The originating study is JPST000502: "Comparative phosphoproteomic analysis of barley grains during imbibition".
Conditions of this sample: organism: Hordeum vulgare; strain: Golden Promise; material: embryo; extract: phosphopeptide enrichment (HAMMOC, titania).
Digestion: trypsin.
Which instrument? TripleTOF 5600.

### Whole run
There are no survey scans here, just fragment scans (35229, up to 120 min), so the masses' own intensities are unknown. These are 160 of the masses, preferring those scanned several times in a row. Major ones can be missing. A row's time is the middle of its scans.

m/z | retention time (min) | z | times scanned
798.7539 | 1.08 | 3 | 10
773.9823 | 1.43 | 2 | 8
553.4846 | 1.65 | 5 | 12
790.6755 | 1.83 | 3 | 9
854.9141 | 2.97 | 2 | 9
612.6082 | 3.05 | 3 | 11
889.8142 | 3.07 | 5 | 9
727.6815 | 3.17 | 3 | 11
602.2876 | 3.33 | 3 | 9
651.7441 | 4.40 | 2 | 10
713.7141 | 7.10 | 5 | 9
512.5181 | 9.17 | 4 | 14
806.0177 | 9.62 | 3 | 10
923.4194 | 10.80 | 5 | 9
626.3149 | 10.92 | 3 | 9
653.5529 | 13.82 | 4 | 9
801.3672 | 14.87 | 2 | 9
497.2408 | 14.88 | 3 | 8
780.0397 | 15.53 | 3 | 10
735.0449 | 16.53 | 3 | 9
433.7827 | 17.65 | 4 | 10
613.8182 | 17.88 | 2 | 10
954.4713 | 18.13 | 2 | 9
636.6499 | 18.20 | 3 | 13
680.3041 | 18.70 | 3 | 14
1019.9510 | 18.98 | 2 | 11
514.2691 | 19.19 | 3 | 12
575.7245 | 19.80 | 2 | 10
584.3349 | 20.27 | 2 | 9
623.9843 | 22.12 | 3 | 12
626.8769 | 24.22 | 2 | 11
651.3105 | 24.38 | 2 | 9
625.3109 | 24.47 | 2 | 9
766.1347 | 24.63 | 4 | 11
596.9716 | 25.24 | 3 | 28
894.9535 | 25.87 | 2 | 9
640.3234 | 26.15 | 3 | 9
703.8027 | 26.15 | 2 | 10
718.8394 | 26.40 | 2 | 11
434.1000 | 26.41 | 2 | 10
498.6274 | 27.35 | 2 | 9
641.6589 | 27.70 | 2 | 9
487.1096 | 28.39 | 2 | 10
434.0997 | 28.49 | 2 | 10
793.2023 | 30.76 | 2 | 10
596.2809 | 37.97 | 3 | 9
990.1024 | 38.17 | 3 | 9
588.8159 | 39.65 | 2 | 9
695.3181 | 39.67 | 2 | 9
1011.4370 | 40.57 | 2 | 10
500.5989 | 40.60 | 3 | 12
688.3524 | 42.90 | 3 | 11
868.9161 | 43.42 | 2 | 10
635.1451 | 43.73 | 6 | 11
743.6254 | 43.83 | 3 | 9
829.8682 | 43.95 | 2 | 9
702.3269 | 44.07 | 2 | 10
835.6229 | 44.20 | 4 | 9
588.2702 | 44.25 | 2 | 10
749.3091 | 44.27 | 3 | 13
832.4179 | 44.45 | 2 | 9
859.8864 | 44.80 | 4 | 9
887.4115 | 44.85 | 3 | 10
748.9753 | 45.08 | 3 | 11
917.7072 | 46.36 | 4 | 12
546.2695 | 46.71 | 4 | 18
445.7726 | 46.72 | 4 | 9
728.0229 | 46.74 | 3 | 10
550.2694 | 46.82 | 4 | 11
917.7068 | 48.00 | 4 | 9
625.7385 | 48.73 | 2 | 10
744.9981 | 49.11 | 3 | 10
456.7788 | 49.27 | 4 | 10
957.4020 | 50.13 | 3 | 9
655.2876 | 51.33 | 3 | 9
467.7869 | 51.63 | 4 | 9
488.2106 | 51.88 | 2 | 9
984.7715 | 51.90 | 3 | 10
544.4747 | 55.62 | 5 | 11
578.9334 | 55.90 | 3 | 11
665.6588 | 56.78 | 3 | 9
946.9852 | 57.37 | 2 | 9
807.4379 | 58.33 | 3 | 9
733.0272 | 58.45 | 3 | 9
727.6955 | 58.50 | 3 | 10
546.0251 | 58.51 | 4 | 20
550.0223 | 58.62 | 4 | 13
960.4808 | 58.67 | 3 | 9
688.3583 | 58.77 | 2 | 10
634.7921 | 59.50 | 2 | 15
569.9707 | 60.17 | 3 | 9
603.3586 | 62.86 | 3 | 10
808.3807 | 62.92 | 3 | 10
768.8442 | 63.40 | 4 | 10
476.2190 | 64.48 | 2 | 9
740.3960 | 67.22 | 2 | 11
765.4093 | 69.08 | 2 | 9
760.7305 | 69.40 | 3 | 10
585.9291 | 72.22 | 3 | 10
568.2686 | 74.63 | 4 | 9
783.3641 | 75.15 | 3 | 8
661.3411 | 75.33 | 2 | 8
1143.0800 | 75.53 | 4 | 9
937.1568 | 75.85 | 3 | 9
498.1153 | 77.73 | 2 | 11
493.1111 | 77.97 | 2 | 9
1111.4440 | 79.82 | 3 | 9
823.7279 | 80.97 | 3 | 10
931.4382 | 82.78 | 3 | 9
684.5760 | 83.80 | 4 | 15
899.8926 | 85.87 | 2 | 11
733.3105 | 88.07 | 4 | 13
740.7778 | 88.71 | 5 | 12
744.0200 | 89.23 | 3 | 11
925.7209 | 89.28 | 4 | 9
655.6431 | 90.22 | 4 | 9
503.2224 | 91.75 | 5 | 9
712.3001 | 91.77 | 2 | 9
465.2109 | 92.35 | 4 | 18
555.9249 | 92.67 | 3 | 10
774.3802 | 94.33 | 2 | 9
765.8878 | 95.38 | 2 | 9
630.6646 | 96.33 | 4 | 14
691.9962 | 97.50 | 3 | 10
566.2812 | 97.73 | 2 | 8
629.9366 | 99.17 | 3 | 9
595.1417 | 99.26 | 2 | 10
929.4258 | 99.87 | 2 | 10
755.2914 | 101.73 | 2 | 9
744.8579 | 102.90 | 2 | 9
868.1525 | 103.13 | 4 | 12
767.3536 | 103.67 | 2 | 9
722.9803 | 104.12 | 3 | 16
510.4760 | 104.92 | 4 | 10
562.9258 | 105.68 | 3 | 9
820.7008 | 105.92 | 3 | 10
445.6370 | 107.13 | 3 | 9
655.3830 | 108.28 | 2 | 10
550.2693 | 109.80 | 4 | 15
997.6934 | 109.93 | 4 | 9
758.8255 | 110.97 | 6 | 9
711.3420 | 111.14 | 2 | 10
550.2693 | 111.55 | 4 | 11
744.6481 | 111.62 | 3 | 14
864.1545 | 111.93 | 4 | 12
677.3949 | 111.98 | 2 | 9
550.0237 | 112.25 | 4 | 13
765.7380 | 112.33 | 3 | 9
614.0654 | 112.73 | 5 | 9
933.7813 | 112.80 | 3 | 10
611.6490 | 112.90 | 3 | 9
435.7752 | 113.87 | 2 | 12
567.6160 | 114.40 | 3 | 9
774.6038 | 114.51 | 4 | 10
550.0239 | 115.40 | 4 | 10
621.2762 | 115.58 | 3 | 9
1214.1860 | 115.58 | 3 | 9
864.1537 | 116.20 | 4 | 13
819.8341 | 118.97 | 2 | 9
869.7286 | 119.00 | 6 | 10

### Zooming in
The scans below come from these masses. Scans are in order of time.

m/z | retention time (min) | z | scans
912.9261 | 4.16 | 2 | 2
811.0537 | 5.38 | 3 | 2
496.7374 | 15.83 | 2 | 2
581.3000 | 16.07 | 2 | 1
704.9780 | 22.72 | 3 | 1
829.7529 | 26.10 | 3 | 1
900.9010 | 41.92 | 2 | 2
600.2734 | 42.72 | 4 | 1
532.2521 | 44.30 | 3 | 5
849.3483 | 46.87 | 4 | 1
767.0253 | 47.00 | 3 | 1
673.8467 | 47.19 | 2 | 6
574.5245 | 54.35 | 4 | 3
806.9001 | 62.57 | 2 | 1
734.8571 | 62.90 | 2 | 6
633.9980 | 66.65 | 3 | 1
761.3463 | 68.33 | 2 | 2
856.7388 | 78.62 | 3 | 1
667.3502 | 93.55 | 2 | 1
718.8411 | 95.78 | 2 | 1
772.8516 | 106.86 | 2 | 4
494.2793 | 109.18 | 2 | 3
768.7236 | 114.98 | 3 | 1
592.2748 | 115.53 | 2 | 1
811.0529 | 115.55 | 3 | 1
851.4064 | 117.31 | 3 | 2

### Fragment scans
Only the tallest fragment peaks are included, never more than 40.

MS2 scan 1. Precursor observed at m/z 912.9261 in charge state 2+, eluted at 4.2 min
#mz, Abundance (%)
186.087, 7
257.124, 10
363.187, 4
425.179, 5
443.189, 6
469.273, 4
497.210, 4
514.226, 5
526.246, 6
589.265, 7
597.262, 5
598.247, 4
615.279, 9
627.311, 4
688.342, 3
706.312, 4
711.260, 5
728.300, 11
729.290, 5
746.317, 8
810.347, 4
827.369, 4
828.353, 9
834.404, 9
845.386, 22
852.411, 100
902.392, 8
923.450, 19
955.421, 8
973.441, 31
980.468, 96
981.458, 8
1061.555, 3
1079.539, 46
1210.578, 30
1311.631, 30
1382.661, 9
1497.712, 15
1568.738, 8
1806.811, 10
Call: NAAADATMVGAPGATYTDK
Posterior probability: 0.99
Not ruled out: n/a
Labelled peaks: 363.187 -> y3 | 526.246 -> y4 | 852.411 -> y8 | 923.450 -> y9 | 980.468 -> y10 | 1079.539 -> y11 | 1210.578 -> y12 | 1311.631 -> y13 | 1382.661 -> y14 | 1497.712 -> y15 | 1568.738 -> y16 | 186.087 -> b2 | 257.124 -> b3 | 443.189 -> b5 | 514.226 -> b6 | 615.279 -> b7 | 746.317 -> b8 | 845.386 -> b9 | 902.392 -> b10 | 973.441 -> b11 | 834.404 -> y8-H2O | 425.179 -> b5-H2O | 597.262 -> b7-H2O | 598.247 -> b7-NH3 | 728.300 -> b8-H2O | 729.290 -> b8-NH3 | 827.369 -> b9-H2O | 828.353 -> b9-NH3 | 955.421 -> b11-H2O

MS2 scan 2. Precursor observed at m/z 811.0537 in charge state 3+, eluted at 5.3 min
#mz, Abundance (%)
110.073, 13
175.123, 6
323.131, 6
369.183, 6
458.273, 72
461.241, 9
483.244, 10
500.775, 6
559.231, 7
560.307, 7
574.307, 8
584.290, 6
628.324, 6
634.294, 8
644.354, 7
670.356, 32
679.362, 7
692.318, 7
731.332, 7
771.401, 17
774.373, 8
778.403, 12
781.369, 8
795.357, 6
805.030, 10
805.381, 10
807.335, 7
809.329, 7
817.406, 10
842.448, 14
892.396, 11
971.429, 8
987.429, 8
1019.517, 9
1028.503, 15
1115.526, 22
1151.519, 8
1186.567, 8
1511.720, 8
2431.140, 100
Call: IIS(+79.97)PQRHDAFASGEATPDPSVR
Posterior probability: 0.90
Not ruled out: n/a
Labelled peaks: 458.273 -> y4 | 670.356 -> y6 | 771.401 -> y7 | 842.448 -> y8 | 1028.503 -> y10 | 1115.526 -> y11 | 1186.567 -> y12 | 795.357 -> b14 2+ | 987.429 -> b18 2+ | 500.775 -> b9-H3PO4 2+ | 574.307 -> b10-H3PO4 2+ | 778.403 -> prec-H3PO4 3+ | 805.381 -> prec-NH3 3+ | 2431.140 -> prec | 110.073 -> imm. H

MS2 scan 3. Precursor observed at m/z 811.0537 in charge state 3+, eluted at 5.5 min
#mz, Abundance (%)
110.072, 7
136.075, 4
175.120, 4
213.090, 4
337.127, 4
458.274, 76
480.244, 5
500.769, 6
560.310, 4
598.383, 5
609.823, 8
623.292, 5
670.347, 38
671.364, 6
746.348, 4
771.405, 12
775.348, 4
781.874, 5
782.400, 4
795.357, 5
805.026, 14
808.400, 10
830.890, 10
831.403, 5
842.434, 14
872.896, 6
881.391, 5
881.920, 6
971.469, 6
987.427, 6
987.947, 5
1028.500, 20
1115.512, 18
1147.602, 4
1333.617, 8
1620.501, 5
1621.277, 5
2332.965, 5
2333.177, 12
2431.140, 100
Same precursor as scan 2 and at about the same time. Shared peaks include that scan's b14 2+, b18 2+, y4, y6, y7, y8, y10 and y11.
Call: IIS(+79.97)PQRHDAFASGEATPDPSVR
Posterior probability: 0.90
Not ruled out: n/a
Labelled peaks: 175.120 -> y1 | 458.274 -> y4 | 670.347 -> y6 | 771.405 -> y7 | 842.434 -> y8 | 971.469 -> y9 | 1028.500 -> y10 | 1115.512 -> y11 | 1333.617 -> y13 | 623.292 -> b10 2+ | 795.357 -> b14 2+ | 830.890 -> b15 2+ | 881.391 -> b16 2+ | 987.427 -> b18 2+ | 500.769 -> b9-H3PO4 2+ | 1147.602 -> b10-H3PO4 | 609.823 -> b11-H3PO4 2+ | 781.874 -> b15-H3PO4 2+ | 872.896 -> b16-NH3 2+ | 2431.140 -> prec | 110.072 -> imm. H

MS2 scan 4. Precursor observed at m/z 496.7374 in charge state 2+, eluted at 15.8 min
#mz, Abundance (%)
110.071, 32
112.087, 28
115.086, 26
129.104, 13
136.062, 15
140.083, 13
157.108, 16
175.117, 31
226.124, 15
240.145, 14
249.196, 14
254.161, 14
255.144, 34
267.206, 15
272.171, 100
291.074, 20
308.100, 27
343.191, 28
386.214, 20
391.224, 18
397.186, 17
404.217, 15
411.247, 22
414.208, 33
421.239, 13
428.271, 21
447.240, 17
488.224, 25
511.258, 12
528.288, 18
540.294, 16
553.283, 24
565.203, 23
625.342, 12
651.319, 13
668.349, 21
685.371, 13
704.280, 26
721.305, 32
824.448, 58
Call: C(+47.98)RQERPR
Posterior probability: 0.90
Not ruled out: n/a
Labelled peaks: 175.117 -> y1 | 272.171 -> y2 | 428.271 -> y3 | 685.371 -> y5 | 343.191 -> y5 2+ | 421.239 -> y6 2+ | 308.100 -> b2 | 565.203 -> b4 | 721.305 -> b5 | 157.108 -> y1-H2O | 254.161 -> y2-H2O | 255.144 -> y2-NH3 | 411.247 -> y3-NH3 | 540.294 -> y4-NH3 | 668.349 -> y5-NH3 | 824.448 -> y6-NH3 | 291.074 -> b2-NH3 | 704.280 -> b5-NH3 | 488.224 -> prec-NH3 2+ | 414.208 -> RQE internal | 511.258 -> QERP internal | 112.087 -> imm. R-NH3

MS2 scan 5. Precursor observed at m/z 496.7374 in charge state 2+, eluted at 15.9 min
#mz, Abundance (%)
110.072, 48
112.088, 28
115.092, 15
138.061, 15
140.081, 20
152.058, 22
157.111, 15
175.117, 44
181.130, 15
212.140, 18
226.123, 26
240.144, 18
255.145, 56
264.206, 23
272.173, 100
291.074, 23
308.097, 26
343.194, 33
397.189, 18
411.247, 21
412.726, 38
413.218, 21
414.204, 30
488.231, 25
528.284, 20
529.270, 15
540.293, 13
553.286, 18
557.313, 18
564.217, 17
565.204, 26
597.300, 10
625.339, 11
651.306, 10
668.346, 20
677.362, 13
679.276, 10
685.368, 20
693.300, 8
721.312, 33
Same precursor as scan 4 and at about the same time. The peaks in common include that scan's b2, b4, b5, y1, y2, y5 and y5 2+.
Call: C(+47.98)RQERPR
Posterior probability: 0.85
Not ruled out: n/a
Labelled peaks: 175.117 -> y1 | 272.173 -> y2 | 557.313 -> y4 | 685.368 -> y5 | 343.194 -> y5 2+ | 308.097 -> b2 | 565.204 -> b4 | 721.312 -> b5 | 255.145 -> y2-NH3 | 411.247 -> y3-NH3 | 540.293 -> y4-NH3 | 668.346 -> y5-NH3 | 412.726 -> y6-NH3 2+ | 291.074 -> b2-NH3 | 488.231 -> prec-NH3 2+ | 112.088 -> imm. R-NH3

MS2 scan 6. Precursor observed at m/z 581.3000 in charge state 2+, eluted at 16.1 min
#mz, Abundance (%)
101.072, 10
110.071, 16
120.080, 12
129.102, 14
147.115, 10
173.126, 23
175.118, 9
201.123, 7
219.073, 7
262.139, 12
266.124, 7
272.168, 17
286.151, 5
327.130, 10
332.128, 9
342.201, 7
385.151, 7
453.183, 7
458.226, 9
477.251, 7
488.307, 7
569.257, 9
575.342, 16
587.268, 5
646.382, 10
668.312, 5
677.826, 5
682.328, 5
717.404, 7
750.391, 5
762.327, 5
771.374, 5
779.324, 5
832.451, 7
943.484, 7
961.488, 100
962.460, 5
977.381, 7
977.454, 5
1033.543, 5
Call: TVEDAASLIDK
Posterior probability: 0.90
Not ruled out: n/a
Labelled peaks: 147.115 -> y1 | 262.139 -> y2 | 488.307 -> y4 | 575.342 -> y5 | 646.382 -> y6 | 717.404 -> y7 | 832.451 -> y8 | 961.488 -> y9 | 201.123 -> b2 | 587.268 -> b6 | 129.102 -> y1-H2O | 943.484 -> y9-H2O | 569.257 -> b6-H2O | 173.126 -> a2 | 342.201 -> LID internal

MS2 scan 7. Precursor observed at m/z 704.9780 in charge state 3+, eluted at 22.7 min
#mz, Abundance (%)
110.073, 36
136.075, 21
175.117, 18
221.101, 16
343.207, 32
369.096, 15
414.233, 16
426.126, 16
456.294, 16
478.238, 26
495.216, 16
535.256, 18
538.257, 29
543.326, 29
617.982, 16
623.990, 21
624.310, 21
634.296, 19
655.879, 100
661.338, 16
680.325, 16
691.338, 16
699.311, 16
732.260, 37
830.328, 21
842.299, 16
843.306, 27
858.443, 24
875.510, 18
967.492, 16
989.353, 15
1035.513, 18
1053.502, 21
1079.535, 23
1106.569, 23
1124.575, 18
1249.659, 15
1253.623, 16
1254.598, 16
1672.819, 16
Call: ASELHISLDSAEQSS(+79.97)PSM(+15.99)K
Posterior probability: 0.75
Not ruled out: ASELHISLDSAEQS(+79.97)SPSM(+15.99)K (0.05); ASELHISLDSAEQSSPS(+79.97)M(+15.99)K (0.05)
Labelled peaks (best match): 478.238 -> y4 | 732.260 -> y6 | 989.353 -> y8 | 538.257 -> b5 | 1053.502 -> b10 | 1124.575 -> b11 | 1253.623 -> b12 | 691.338 -> b13 2+ | 414.233 -> y4-CH4SO | 634.296 -> y6-H3PO4 | 842.299 -> y7-H2O | 843.306 -> y7-NH3 | 1035.513 -> b10-H2O | 1106.569 -> b11-H2O | 699.311 -> prec-NH3 3+ | 110.073 -> imm. H

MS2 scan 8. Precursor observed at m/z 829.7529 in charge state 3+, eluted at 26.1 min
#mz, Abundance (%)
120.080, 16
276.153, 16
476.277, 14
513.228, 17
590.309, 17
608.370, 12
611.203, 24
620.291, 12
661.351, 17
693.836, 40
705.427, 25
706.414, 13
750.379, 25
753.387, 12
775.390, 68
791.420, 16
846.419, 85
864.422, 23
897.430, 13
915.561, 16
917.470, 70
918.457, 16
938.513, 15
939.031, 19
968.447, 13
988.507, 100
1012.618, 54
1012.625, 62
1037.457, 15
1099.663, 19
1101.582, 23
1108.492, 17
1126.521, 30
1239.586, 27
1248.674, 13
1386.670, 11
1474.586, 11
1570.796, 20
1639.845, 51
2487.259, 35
Call: ALYGGTGNYASALFLAAANANSLEK
Posterior probability: 0.99
Not ruled out: n/a
Labelled peaks: 276.153 -> y2 | 476.277 -> y4 | 590.309 -> y5 | 661.351 -> y6 | 775.390 -> y7 | 846.419 -> y8 | 917.470 -> y9 | 988.507 -> y10 | 1101.582 -> y11 | 1248.674 -> y12 | 968.447 -> b10 | 1126.521 -> b12 | 1239.586 -> b13 | 1386.670 -> b14 | 1570.796 -> b16 | 1037.457 -> b11-H2O | 1108.492 -> b12-H2O | 2487.259 -> prec | 120.080 -> imm. F

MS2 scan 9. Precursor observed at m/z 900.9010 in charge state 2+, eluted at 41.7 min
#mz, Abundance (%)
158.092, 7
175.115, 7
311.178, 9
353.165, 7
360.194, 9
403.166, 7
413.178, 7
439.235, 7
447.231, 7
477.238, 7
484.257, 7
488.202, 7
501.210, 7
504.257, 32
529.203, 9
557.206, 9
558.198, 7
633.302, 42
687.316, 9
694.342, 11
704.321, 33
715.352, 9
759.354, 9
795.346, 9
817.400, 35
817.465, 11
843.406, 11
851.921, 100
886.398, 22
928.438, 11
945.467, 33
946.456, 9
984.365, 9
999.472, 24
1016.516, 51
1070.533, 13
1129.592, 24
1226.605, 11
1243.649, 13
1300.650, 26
Call: S(+79.97)VSM(+15.99)GNLAQLAEGSGGAR
Posterior probability: 0.60
Not ruled out: SVS(+79.97)M(+15.99)GNLAQLAEGSGGAR (0.40)
Labelled peaks (best match): 360.194 -> y4 | 447.231 -> y5 | 504.257 -> y6 | 633.302 -> y7 | 704.321 -> y8 | 817.400 -> y9 | 945.467 -> y10 | 1016.516 -> y11 | 1129.592 -> y12 | 1243.649 -> y13 | 1300.650 -> y14 | 158.092 -> y1-NH3 | 928.438 -> y10-NH3 | 999.472 -> y11-NH3 | 1226.605 -> y13-NH3 | 715.352 -> y15-H2O 2+ | 759.354 -> y16-NH3 2+ | 403.166 -> b4-H3PO4 | 687.316 -> b7-H3PO4 | 886.398 -> b9-H3PO4 | 1070.533 -> b11-H3PO4 | 851.921 -> prec-H3PO4 2+

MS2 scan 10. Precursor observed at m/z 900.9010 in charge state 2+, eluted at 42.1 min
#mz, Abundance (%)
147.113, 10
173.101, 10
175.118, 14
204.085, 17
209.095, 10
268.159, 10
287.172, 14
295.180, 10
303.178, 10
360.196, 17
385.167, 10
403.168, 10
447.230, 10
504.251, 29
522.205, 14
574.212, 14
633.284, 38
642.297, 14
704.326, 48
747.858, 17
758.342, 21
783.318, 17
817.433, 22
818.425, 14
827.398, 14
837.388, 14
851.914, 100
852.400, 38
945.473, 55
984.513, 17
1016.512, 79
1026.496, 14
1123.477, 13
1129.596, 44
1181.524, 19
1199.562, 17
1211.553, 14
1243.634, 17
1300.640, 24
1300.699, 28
Call: S(+79.97)VSM(+15.99)GNLAQLAEGSGGAR
Posterior probability: 0.55
Not ruled out: SVS(+79.97)M(+15.99)GNLAQLAEGSGGAR (0.40)
Labelled peaks (best match): 175.118 -> y1 | 303.178 -> y3 | 360.196 -> y4 | 447.230 -> y5 | 504.251 -> y6 | 633.284 -> y7 | 704.326 -> y8 | 945.473 -> y10 | 1016.512 -> y11 | 1129.596 -> y12 | 1243.634 -> y13 | 1300.640 -> y14 | 403.168 -> b4-H3PO4 | 758.342 -> b8-H3PO4 | 1199.562 -> b12-H3PO4 | 851.914 -> prec-H3PO4 2+

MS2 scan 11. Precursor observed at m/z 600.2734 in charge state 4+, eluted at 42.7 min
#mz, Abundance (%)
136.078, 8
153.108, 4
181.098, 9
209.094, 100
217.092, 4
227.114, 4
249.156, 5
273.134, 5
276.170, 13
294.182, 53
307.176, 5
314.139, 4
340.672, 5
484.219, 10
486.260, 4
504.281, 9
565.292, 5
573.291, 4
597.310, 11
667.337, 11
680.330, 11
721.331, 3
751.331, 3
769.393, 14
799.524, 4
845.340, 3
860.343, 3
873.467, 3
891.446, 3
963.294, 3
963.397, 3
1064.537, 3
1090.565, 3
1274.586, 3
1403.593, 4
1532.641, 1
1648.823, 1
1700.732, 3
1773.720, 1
Call: DRPDLTAPESC(+305.07)QLYLDTR
Posterior probability: 0.85
Not ruled out: n/a
Labelled peaks: 276.170 -> y2 | 504.281 -> y4 | 667.337 -> y5 | 1403.593 -> y9 | 1532.641 -> y10 | 1700.732 -> y12 | 484.219 -> b4 | 597.310 -> b5 | 769.393 -> b7 | 486.260 -> y4-H2O | 891.446 -> y7-NH3 | 680.330 -> b6-H2O | 340.672 -> b6-H2O 2+ | 314.139 -> PES internal | 136.078 -> imm. Y

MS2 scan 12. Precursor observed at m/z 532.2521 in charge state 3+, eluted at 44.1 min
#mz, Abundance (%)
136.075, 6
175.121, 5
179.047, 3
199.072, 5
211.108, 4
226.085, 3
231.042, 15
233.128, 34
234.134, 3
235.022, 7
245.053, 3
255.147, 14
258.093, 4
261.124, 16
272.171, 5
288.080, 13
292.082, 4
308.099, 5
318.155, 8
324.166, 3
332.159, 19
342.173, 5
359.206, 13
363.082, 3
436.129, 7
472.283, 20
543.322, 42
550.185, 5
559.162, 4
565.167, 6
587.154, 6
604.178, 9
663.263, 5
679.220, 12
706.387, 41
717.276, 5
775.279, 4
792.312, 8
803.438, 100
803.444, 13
Call: C(+305.07)GVNIPYAISPR
Posterior probability: 0.85
Not ruled out: n/a
Labelled peaks: 175.121 -> y1 | 272.171 -> y2 | 359.206 -> y3 | 472.283 -> y4 | 543.322 -> y5 | 706.387 -> y6 | 803.444 -> y7 | 565.167 -> b3 | 679.220 -> b4 | 792.312 -> b5 | 255.147 -> y2-NH3 | 342.173 -> y3-NH3 | 775.279 -> b5-NH3 | 332.159 -> PYA internal | 136.075 -> imm. Y

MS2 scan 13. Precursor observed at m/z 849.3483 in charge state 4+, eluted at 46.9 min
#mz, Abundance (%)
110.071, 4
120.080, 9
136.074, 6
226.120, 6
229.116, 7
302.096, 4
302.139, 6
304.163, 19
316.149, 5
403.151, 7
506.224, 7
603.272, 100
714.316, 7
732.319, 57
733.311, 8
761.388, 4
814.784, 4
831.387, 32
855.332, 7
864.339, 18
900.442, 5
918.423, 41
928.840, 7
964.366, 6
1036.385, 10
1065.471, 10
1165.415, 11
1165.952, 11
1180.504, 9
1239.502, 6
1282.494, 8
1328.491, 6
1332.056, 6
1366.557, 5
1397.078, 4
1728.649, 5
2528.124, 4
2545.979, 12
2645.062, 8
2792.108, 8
Call: C(+305.07)RDLDQEYEGNVEATGEDFSVEPSDER
Posterior probability: 0.80
Not ruled out: n/a
Labelled peaks: 304.163 -> y2 | 506.224 -> y4 | 603.272 -> y5 | 302.139 -> y5 2+ | 732.319 -> y6 | 831.387 -> y7 | 918.423 -> y8 | 1065.471 -> y9 | 1180.504 -> y10 | 1366.557 -> y12 | 1036.385 -> b6 | 1165.415 -> b7 | 1328.491 -> b8 | 864.339 -> b12 2+ | 928.840 -> b13 2+ | 964.366 -> b14 2+ | 1282.494 -> b20 2+ | 2792.108 -> b22 | 714.316 -> y6-H2O | 855.332 -> b12-H2O 2+ | 2545.979 -> b20-H2O | 2645.062 -> b21-H2O | 302.096 -> GED internal | 316.149 -> SVE internal | 120.080 -> imm. F | 136.074 -> imm. Y

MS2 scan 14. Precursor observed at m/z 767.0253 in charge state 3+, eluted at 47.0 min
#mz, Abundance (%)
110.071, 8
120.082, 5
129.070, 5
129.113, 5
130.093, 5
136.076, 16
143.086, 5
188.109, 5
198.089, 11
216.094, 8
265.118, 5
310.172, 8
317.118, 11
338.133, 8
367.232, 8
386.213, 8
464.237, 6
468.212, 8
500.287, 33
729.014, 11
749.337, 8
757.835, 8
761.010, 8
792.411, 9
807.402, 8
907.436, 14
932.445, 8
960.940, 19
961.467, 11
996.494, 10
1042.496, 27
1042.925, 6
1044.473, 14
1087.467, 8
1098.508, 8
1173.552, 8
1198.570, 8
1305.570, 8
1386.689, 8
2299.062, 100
Call: NTYGW(+3.99)SISVDKHDYEPLDR
Posterior probability: 0.35
Not ruled out: n/a
Labelled peaks: 500.287 -> y4 | 1044.473 -> y8 | 1386.689 -> y11 | 932.445 -> y15 2+ | 960.940 -> y16 2+ | 1042.496 -> y17 2+ | 729.014 -> y18 3+ | 216.094 -> b2 | 198.089 -> b2-H2O | 761.010 -> prec-H2O 3+ | 2299.062 -> prec | 110.071 -> imm. H | 129.113 -> imm. R | 136.076 -> imm. Y

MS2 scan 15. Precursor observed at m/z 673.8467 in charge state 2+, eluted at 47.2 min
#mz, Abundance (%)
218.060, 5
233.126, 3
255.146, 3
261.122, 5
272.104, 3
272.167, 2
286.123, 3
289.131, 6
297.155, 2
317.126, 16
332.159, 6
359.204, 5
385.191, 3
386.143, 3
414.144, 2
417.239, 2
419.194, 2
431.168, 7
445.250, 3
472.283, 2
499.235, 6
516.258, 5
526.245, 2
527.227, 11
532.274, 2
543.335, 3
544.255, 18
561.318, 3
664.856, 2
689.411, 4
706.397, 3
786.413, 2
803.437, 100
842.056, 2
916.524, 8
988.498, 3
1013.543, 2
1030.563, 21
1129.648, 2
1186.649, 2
Relative to scan 12, the neutral mass is about 248.06 Da lighter. Recurring here: scan 12's y2, y3, y4, y5, y6 and y7. Moved by the same mass: scan 12's b4 to 431.168, b5 to 544.255.
Call: C(+57.02)GVNIPYAISPR
Posterior probability: 0.99
Not ruled out: n/a
Labelled peaks: 272.167 -> y2 | 359.204 -> y3 | 472.283 -> y4 | 543.335 -> y5 | 706.397 -> y6 | 803.437 -> y7 | 916.524 -> y8 | 1030.563 -> y9 | 1129.648 -> y10 | 1186.649 -> y11 | 218.060 -> b2 | 317.126 -> b3 | 431.168 -> b4 | 544.255 -> b5 | 988.498 -> b9 | 255.146 -> y2-NH3 | 786.413 -> y7-NH3 | 1013.543 -> y9-NH3 | 414.144 -> b4-NH3 | 526.245 -> b5-H2O | 527.227 -> b5-NH3 | 289.131 -> a3 | 516.258 -> a5 | 233.126 -> PY-CO internal | 261.122 -> PY internal | 332.159 -> PYA internal | 532.274 -> PYAIS internal

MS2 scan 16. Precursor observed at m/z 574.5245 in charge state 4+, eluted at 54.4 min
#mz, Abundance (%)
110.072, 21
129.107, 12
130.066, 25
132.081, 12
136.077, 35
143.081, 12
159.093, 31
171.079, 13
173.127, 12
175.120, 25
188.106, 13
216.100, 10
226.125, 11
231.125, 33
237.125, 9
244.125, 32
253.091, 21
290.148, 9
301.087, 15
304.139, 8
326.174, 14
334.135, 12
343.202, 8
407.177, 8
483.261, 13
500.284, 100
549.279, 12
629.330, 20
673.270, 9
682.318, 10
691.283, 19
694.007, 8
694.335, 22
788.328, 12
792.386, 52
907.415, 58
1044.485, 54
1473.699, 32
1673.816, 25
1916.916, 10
Call: NTYGWSISVDKHDYEPLDR
Posterior probability: 0.99
Not ruled out: n/a
Labelled peaks: 175.120 -> y1 | 290.148 -> y2 | 500.284 -> y4 | 629.330 -> y5 | 792.386 -> y6 | 907.415 -> y7 | 1044.485 -> y8 | 1473.699 -> y12 | 1673.816 -> y14 | 1916.916 -> y16 | 694.007 -> y17 3+ | 216.100 -> b2 | 483.261 -> y4-NH3 | 691.283 -> b6-H2O | 188.106 -> a2 | 326.174 -> PLD internal | 343.202 -> VDK internal | 110.072 -> imm. H | 136.077 -> imm. Y | 159.093 -> imm. W

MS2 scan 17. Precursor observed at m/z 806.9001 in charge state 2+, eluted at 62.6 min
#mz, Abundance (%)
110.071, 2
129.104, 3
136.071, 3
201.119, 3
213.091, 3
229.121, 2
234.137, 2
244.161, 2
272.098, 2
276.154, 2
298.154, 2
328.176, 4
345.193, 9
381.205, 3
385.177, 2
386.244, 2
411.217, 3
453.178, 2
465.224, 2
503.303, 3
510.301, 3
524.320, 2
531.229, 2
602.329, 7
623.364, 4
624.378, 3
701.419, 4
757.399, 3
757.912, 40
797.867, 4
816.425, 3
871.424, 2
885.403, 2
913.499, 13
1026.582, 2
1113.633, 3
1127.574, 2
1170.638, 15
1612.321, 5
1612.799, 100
Call: S(+79.97)FKGSLPDVVNIEK
Posterior probability: 0.90
Not ruled out: n/a
Labelled peaks: 276.154 -> y2 | 701.419 -> y6 | 913.499 -> y8 | 1026.582 -> y9 | 1170.638 -> y11 | 129.104 -> y1-H2O | 345.193 -> b3-H3PO4 | 602.329 -> b6-H3PO4 | 757.912 -> prec-H3PO4 2+ | 1612.799 -> prec

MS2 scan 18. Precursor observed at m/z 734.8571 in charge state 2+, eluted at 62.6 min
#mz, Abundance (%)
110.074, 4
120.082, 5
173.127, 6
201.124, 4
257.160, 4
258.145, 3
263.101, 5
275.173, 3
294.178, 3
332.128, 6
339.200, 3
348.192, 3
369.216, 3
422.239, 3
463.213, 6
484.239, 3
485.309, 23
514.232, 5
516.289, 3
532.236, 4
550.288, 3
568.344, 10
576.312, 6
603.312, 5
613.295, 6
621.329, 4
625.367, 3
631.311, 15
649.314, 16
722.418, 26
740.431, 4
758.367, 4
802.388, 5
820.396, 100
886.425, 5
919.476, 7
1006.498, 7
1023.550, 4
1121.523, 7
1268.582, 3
Call: SLFDSVPGT(+79.97)PLQK
Posterior probability: 0.99
Not ruled out: n/a
Labelled peaks: 275.173 -> y2 | 485.309 -> y4 | 820.396 -> y7 | 919.476 -> y8 | 1006.498 -> y9 | 1121.523 -> y10 | 1268.582 -> y11 | 201.124 -> b2 | 348.192 -> b3 | 463.213 -> b4 | 649.314 -> b6 | 257.160 -> y2-H2O | 258.145 -> y2-NH3 | 568.344 -> y5-H3PO4 | 625.367 -> y6-H3PO4 | 722.418 -> y7-H3PO4 | 802.388 -> y7-H2O | 1023.550 -> y10-H3PO4 | 532.236 -> b5-H2O | 631.311 -> b6-H2O | 886.425 -> b9-H3PO4 | 173.127 -> a2 | 263.101 -> FD internal | 339.200 -> PLQ internal | 120.082 -> imm. F

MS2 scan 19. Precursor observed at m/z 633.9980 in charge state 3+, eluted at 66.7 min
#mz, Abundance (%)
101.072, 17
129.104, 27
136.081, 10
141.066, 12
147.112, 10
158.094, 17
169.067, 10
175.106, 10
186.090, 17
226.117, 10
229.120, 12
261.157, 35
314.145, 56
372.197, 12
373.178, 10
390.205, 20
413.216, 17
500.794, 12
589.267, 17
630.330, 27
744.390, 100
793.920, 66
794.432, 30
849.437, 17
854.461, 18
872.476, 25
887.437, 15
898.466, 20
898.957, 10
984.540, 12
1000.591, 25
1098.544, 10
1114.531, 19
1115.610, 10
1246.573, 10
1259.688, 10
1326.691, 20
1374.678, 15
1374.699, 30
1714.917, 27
Call: NAQVLDGSDIRELVENK
Posterior probability: 0.99
Not ruled out: n/a
Labelled peaks: 147.112 -> y1 | 261.157 -> y2 | 390.205 -> y3 | 1000.591 -> y8 | 500.794 -> y8 2+ | 1115.610 -> y9 | 630.330 -> y11 2+ | 1374.678 -> y12 | 744.390 -> y13 2+ | 793.920 -> y14 2+ | 1714.917 -> y15 | 186.090 -> b2 | 314.145 -> b3 | 413.216 -> b4 | 129.104 -> y1-H2O | 373.178 -> y3-NH3 | 849.437 -> y15-NH3 2+ | 158.094 -> a2 | 229.120 -> LD internal | 101.072 -> imm. Q

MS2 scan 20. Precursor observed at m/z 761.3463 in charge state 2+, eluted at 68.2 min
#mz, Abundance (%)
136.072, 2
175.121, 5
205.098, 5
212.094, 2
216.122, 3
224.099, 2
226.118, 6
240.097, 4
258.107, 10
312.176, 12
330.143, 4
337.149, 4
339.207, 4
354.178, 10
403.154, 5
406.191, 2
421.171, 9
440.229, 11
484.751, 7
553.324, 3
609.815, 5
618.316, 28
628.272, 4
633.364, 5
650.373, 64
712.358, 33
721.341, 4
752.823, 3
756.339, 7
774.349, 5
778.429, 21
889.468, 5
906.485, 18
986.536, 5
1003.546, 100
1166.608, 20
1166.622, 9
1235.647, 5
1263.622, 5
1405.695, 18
Call: TSS(+79.97)YPQQPLQHR
Posterior probability: 0.95
Not ruled out: n/a
Labelled peaks: 175.121 -> y1 | 312.176 -> y2 | 440.229 -> y3 | 553.324 -> y4 | 650.373 -> y5 | 778.429 -> y6 | 906.485 -> y7 | 1003.546 -> y8 | 1166.608 -> y9 | 889.468 -> y7-NH3 | 1235.647 -> y10-H3PO4 | 618.316 -> y10-H3PO4 2+ | 258.107 -> b3-H3PO4 | 421.171 -> b4-H3PO4 | 774.349 -> b7-H3PO4 | 712.358 -> prec-H3PO4 2+ | 752.823 -> prec-NH3 2+ | 226.118 -> PQ internal | 354.178 -> PQQ internal

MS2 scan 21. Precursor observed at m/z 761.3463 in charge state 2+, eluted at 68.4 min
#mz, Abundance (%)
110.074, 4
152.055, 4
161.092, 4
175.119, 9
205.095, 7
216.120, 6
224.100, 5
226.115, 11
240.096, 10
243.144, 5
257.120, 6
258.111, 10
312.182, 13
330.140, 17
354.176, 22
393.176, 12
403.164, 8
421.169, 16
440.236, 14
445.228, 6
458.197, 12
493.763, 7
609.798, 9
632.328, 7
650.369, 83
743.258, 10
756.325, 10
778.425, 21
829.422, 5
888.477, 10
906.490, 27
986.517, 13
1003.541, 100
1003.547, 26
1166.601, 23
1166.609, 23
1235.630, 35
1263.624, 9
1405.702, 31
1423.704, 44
Call: TSS(+79.97)YPQQPLQHR
Posterior probability: 0.45
Not ruled out: TS(+79.97)SYPQQPLQHR (0.25); T(+79.97)SSYPQQPLQHR (0.25)
Labelled peaks (best match): 175.119 -> y1 | 312.182 -> y2 | 440.236 -> y3 | 650.369 -> y5 | 778.425 -> y6 | 906.490 -> y7 | 1003.541 -> y8 | 1166.609 -> y9 | 986.517 -> y8-NH3 | 493.763 -> y8-NH3 2+ | 1235.630 -> y10-H3PO4 | 258.111 -> b3-H3PO4 | 421.169 -> b4-H3PO4 | 161.092 -> a2 | 354.176 -> PQQ internal | 110.074 -> imm. H

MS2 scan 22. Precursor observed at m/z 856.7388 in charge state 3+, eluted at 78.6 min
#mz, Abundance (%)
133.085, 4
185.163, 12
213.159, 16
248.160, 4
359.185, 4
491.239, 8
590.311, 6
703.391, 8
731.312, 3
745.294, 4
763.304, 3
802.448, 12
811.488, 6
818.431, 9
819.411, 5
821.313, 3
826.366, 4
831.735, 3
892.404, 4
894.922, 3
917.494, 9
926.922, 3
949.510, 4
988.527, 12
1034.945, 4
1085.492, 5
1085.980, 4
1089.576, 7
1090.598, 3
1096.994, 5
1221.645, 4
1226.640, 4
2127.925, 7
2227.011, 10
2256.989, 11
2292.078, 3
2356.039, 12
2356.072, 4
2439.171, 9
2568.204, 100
Call: LVVSTSC(+305.07)SLM(+15.99)HTAVDLVNETK
Posterior probability: 0.75
Not ruled out: n/a
Labelled peaks: 248.160 -> y2 | 491.239 -> y4 | 590.311 -> y5 | 703.391 -> y6 | 818.431 -> y7 | 917.494 -> y8 | 988.527 -> y9 | 1089.576 -> y10 | 1226.640 -> y11 | 1034.945 -> y16 2+ | 1085.492 -> y17 2+ | 2256.989 -> y18 | 2356.039 -> y19 | 213.159 -> b2 | 826.366 -> b13 2+ | 731.312 -> b11-H2O 2+ | 185.163 -> a2 | 2568.204 -> prec

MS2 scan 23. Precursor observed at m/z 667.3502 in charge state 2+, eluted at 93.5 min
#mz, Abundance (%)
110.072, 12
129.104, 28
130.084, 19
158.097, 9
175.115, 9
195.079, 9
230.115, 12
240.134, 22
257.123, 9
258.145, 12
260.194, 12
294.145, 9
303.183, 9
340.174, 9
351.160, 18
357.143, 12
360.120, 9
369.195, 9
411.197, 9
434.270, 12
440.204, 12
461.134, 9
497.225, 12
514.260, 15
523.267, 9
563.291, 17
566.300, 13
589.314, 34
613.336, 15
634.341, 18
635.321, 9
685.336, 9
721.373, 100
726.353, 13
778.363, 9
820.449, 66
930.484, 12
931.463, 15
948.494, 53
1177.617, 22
Call: GVTQQVSAESSLK
Posterior probability: 0.99
Not ruled out: n/a
Labelled peaks: 260.194 -> y2 | 634.341 -> y6 | 721.373 -> y7 | 820.449 -> y8 | 948.494 -> y9 | 1177.617 -> y11 | 589.314 -> y11 2+ | 258.145 -> b3 | 514.260 -> b5 | 613.336 -> b6 | 130.084 -> y1-NH3 | 930.484 -> y9-H2O | 931.463 -> y9-NH3 | 240.134 -> b3-H2O | 129.104 -> a2 | 230.115 -> TQ internal | 257.123 -> QQ internal

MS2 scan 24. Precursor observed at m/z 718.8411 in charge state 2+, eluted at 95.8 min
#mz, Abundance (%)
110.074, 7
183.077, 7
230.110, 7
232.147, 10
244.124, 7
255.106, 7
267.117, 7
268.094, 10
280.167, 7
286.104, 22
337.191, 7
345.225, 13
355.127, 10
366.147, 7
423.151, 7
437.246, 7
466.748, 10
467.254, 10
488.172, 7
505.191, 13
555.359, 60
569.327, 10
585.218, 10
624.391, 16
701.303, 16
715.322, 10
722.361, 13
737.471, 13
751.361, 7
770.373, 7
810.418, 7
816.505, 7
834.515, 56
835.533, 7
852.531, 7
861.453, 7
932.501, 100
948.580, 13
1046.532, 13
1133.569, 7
Call: DSTSNPLS(+79.97)PILGR
Posterior probability: 0.99
Not ruled out: n/a
Labelled peaks: 345.225 -> y3 | 555.359 -> y5 | 722.361 -> y6 | 932.501 -> y8 | 466.748 -> y8 2+ | 1046.532 -> y9 | 1133.569 -> y10 | 505.191 -> b5 | 715.322 -> b7 | 624.391 -> y6-H3PO4 | 737.471 -> y7-H3PO4 | 834.515 -> y8-H3PO4 | 948.580 -> y9-H3PO4 | 286.104 -> b3-H2O | 488.172 -> b5-NH3 | 585.218 -> b6-NH3 | 467.254 -> y8 2+ M+1

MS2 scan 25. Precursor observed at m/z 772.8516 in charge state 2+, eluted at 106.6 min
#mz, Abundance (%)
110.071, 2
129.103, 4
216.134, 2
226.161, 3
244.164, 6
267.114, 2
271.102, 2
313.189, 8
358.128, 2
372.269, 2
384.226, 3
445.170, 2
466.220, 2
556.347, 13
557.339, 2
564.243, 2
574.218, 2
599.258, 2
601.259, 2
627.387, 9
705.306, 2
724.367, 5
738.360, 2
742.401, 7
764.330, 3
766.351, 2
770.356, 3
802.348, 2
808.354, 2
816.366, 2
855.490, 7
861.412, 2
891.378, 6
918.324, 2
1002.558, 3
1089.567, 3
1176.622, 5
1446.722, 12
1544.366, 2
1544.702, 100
Call: S(+79.97)NSSSFLDAPSKPK
Posterior probability: 0.80
Not ruled out: SNS(+79.97)SSFLDAPSKPK (0.15)
Labelled peaks (best match): 244.164 -> y2 | 556.347 -> y5 | 627.387 -> y6 | 742.401 -> y7 | 855.490 -> y8 | 1002.558 -> y9 | 1176.622 -> y11 | 918.324 -> b8 | 129.103 -> y1-H2O | 271.102 -> b3-H3PO4 | 445.170 -> b5-H3PO4 | 891.378 -> b9-H3PO4 | 764.330 -> prec-NH3 2+ | 1544.702 -> prec | 313.189 -> PSK internal

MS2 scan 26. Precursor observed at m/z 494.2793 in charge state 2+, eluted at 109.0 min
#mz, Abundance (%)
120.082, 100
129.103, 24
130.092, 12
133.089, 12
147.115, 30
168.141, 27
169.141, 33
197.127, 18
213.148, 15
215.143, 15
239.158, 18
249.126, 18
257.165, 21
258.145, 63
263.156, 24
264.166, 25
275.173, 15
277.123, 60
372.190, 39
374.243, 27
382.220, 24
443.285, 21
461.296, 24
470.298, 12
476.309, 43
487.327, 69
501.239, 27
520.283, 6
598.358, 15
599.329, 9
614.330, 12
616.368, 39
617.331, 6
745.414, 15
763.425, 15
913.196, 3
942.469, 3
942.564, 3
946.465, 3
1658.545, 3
Call: (-17.03)-QLFELVQK
Posterior probability: 0.99
Not ruled out: n/a
Labelled peaks: 147.115 -> y1 | 275.173 -> y2 | 374.243 -> y3 | 487.327 -> y4 | 616.368 -> y5 | 763.425 -> y6 | 382.220 -> y6 2+ | 372.190 -> b3 | 501.239 -> b4 | 614.330 -> b5 | 129.103 -> y1-H2O | 258.145 -> y2-NH3 | 470.298 -> y4-NH3 | 598.358 -> y5-H2O | 599.329 -> y5-NH3 | 745.414 -> y6-H2O | 197.127 -> a2 | 120.082 -> imm. F

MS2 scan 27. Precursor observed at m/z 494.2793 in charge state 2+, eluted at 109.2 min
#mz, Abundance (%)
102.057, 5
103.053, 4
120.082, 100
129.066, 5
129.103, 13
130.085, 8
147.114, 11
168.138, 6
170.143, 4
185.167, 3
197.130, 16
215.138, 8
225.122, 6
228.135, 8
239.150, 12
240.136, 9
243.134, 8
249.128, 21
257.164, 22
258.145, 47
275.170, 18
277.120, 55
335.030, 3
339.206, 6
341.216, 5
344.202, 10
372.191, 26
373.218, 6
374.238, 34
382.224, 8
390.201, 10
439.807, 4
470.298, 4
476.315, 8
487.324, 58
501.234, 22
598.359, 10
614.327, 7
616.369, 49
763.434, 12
The same precursor as scan 26 and at about the same time. Recurring here: that scan's b5, y1, y2, y3, y4, y5, y6 and y6 2+.
Call: (-17.03)-QLFELVQK
Posterior probability: 0.99
Not ruled out: n/a
Labelled peaks: 147.114 -> y1 | 275.170 -> y2 | 374.238 -> y3 | 487.324 -> y4 | 616.369 -> y5 | 763.434 -> y6 | 382.224 -> y6 2+ | 225.122 -> b2 | 372.191 -> b3 | 501.234 -> b4 | 614.327 -> b5 | 129.103 -> y1-H2O | 130.085 -> y1-NH3 | 258.145 -> y2-NH3 | 470.298 -> y4-NH3 | 598.359 -> y5-H2O | 373.218 -> y6-H2O 2+ | 197.130 -> a2 | 344.202 -> a3 | 215.138 -> EL-CO internal | 228.135 -> VQ internal | 243.134 -> EL internal | 277.120 -> FE internal | 341.216 -> LVQ internal | 390.201 -> LFE internal | 120.082 -> imm. F

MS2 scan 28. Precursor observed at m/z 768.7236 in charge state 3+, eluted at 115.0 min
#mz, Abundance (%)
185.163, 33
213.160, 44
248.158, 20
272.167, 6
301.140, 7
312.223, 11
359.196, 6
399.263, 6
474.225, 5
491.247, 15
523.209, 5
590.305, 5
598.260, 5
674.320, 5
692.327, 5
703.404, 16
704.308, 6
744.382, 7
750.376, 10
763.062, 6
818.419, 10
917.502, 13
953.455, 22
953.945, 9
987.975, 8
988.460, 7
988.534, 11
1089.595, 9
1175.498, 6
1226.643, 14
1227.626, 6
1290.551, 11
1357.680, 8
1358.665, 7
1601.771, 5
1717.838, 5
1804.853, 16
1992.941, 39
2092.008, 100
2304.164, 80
Call: LVVSTSC(+57.02)SLMHTAVDLVNETK
Posterior probability: 0.99
Not ruled out: n/a
Labelled peaks: 248.158 -> y2 | 491.247 -> y4 | 590.305 -> y5 | 703.404 -> y6 | 818.419 -> y7 | 917.502 -> y8 | 988.534 -> y9 | 1089.595 -> y10 | 1226.643 -> y11 | 1357.680 -> y12 | 1717.838 -> y15 | 1804.853 -> y16 | 953.455 -> y17 2+ | 1992.941 -> y18 | 2092.008 -> y19 | 213.160 -> b2 | 312.223 -> b3 | 399.263 -> b4 | 1601.771 -> b15 | 359.196 -> y3-H2O | 474.225 -> y4-NH3 | 987.975 -> y18-H2O 2+ | 988.460 -> y18-NH3 2+ | 185.163 -> a2 | 763.062 -> prec-NH3 3+ | 2304.164 -> prec

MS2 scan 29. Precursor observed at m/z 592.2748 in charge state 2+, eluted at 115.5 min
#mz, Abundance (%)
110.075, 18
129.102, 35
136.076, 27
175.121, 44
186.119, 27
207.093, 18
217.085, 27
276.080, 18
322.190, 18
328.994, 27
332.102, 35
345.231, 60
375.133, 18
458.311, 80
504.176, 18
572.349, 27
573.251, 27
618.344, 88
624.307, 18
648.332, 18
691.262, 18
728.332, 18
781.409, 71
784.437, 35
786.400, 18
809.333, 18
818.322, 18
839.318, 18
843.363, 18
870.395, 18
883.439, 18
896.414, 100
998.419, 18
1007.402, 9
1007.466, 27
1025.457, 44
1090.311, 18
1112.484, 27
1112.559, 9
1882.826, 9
Call: ASEDYC(+57.02)LAVR
Posterior probability: 0.99
Not ruled out: n/a
Labelled peaks: 175.121 -> y1 | 345.231 -> y3 | 458.311 -> y4 | 618.344 -> y5 | 781.409 -> y6 | 896.414 -> y7 | 1025.457 -> y8 | 1112.484 -> y9 | 839.318 -> b7 | 1007.466 -> y8-H2O | 217.085 -> SE internal | 136.076 -> imm. Y

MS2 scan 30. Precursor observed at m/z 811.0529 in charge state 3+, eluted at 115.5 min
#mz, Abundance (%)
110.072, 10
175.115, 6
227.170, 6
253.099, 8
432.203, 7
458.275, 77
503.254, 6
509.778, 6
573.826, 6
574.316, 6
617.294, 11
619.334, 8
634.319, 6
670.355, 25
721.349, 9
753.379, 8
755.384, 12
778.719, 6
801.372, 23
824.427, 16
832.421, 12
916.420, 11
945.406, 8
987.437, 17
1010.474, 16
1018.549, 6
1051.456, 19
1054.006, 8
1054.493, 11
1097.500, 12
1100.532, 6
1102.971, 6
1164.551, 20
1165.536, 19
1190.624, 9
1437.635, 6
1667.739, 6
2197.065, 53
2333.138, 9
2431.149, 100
The same precursor as scan 2, but 110 min later. A modification may sit on another residue here, which would move the fragments between the two sites. Shared peaks include that scan's b18 2+, y4 and y6.
Call: IISPQRHDAFASGEAT(+79.97)PDPSVR
Posterior probability: 0.90
Not ruled out: n/a
Labelled peaks: 458.275 -> y4 | 670.355 -> y6 | 1051.456 -> y9 | 1018.549 -> b9 | 509.778 -> b9 2+ | 755.384 -> b14 2+ | 987.437 -> b18 2+ | 753.379 -> y7-H3PO4 | 824.427 -> y8-H3PO4 | 1010.474 -> y19-H3PO4 2+ | 1054.006 -> y20-H3PO4 2+ | 574.316 -> b10-H2O 2+ | 832.421 -> b16-H3PO4 2+ | 2431.149 -> prec | 110.072 -> imm. H

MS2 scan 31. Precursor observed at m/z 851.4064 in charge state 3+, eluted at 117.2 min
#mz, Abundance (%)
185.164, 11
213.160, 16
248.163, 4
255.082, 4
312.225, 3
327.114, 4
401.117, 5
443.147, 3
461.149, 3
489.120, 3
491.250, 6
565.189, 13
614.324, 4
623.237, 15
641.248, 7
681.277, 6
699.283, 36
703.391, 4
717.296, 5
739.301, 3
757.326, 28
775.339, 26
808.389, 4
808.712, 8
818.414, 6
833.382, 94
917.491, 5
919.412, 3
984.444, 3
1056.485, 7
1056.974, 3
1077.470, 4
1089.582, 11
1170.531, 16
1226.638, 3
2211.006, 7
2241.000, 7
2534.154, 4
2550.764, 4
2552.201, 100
Relative to scan 28, this peptide measures about 248.05 Da heavier. Shared peaks include scan 28's b3, y2, y4, y6, y7, y8, y10 and y11. Shifted by that mass, divided by the ion's charge: scan 28's y17 2+ to 1077.470, y18 to 2241.000.
Call: LVVSTSC(+305.07)SLMHTAVDLVNETK
Posterior probability: 0.80
Not ruled out: n/a
Labelled peaks: 248.163 -> y2 | 491.250 -> y4 | 703.391 -> y6 | 818.414 -> y7 | 917.491 -> y8 | 1089.582 -> y10 | 1226.638 -> y11 | 1077.470 -> y17 2+ | 2241.000 -> y18 | 1170.531 -> y19 2+ | 213.160 -> b2 | 312.225 -> b3 | 185.164 -> a2 | 2552.201 -> prec

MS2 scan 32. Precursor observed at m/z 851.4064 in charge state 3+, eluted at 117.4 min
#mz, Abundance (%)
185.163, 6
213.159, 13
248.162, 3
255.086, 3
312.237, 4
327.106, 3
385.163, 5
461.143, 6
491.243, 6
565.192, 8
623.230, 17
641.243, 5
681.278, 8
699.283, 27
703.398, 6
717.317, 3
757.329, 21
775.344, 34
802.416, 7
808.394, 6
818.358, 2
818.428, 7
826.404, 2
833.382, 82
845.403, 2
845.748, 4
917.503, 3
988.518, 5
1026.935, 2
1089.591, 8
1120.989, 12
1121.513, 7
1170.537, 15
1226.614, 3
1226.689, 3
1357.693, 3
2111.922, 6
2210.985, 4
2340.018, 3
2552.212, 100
Relative to scan 28, the neutral mass is about 248.05 Da heavier. Recurring here: scan 28's y2, y4, y6, y7, y8, y9, y10 and y12. Shifted by that mass: scan 28's y19 to 2340.018.
Call: LVVSTSC(+305.07)SLMHTAVDLVNETK
Posterior probability: 0.80
Not ruled out: n/a
Labelled peaks: 248.162 -> y2 | 491.243 -> y4 | 703.398 -> y6 | 818.428 -> y7 | 917.503 -> y8 | 988.518 -> y9 | 1089.591 -> y10 | 1226.614 -> y11 | 1357.693 -> y12 | 1120.989 -> y18 2+ | 2340.018 -> y19 | 1170.537 -> y19 2+ | 213.159 -> b2 | 818.358 -> b13 2+ | 185.163 -> a2 | 845.403 -> prec-H2O 3+ | 2552.212 -> prec

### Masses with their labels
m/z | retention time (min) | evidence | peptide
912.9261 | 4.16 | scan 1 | NAAADATMVGAPGATYTDK
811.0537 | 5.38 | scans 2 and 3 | IIS(+79.97)PQRHDAFASGEATPDPSVR
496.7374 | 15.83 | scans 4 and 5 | C(+47.98)RQERPR
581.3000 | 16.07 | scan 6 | TVEDAASLIDK
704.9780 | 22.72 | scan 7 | ASELHISLDSAEQSS(+79.97)PSM(+15.99)K (site uncertain)
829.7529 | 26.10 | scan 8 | ALYGGTGNYASALFLAAANANSLEK
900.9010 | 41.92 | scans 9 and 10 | S(+79.97)VSM(+15.99)GNLAQLAEGSGGAR (site uncertain)
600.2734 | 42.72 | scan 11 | DRPDLTAPESC(+305.07)QLYLDTR
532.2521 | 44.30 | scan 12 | C(+305.07)GVNIPYAISPR
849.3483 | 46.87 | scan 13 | C(+305.07)RDLDQEYEGNVEATGEDFSVEPSDER (uncertain)
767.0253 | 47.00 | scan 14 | NTYGW(+3.99)SISVDKHDYEPLDR (only a guess)
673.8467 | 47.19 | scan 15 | C(+57.02)GVNIPYAISPR
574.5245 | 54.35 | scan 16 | NTYGWSISVDKHDYEPLDR
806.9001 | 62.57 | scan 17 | S(+79.97)FKGSLPDVVNIEK
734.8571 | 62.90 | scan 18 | SLFDSVPGT(+79.97)PLQK
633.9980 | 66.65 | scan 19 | NAQVLDGSDIRELVENK
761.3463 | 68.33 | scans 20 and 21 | TSS(+79.97)YPQQPLQHR
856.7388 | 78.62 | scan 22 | LVVSTSC(+305.07)SLM(+15.99)HTAVDLVNETK (uncertain)
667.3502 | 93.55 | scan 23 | GVTQQVSAESSLK
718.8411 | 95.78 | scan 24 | DSTSNPLS(+79.97)PILGR
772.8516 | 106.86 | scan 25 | S(+79.97)NSSSFLDAPSKPK (site uncertain)
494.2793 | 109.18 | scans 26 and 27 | (-17.03)-QLFELVQK
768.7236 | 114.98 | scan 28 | LVVSTSC(+57.02)SLMHTAVDLVNETK
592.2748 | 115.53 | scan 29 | ASEDYC(+57.02)LAVR
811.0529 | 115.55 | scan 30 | IISPQRHDAFASGEAT(+79.97)PDPSVR
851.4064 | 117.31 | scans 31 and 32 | LVVSTSC(+305.07)SLMHTAVDLVNETK (uncertain)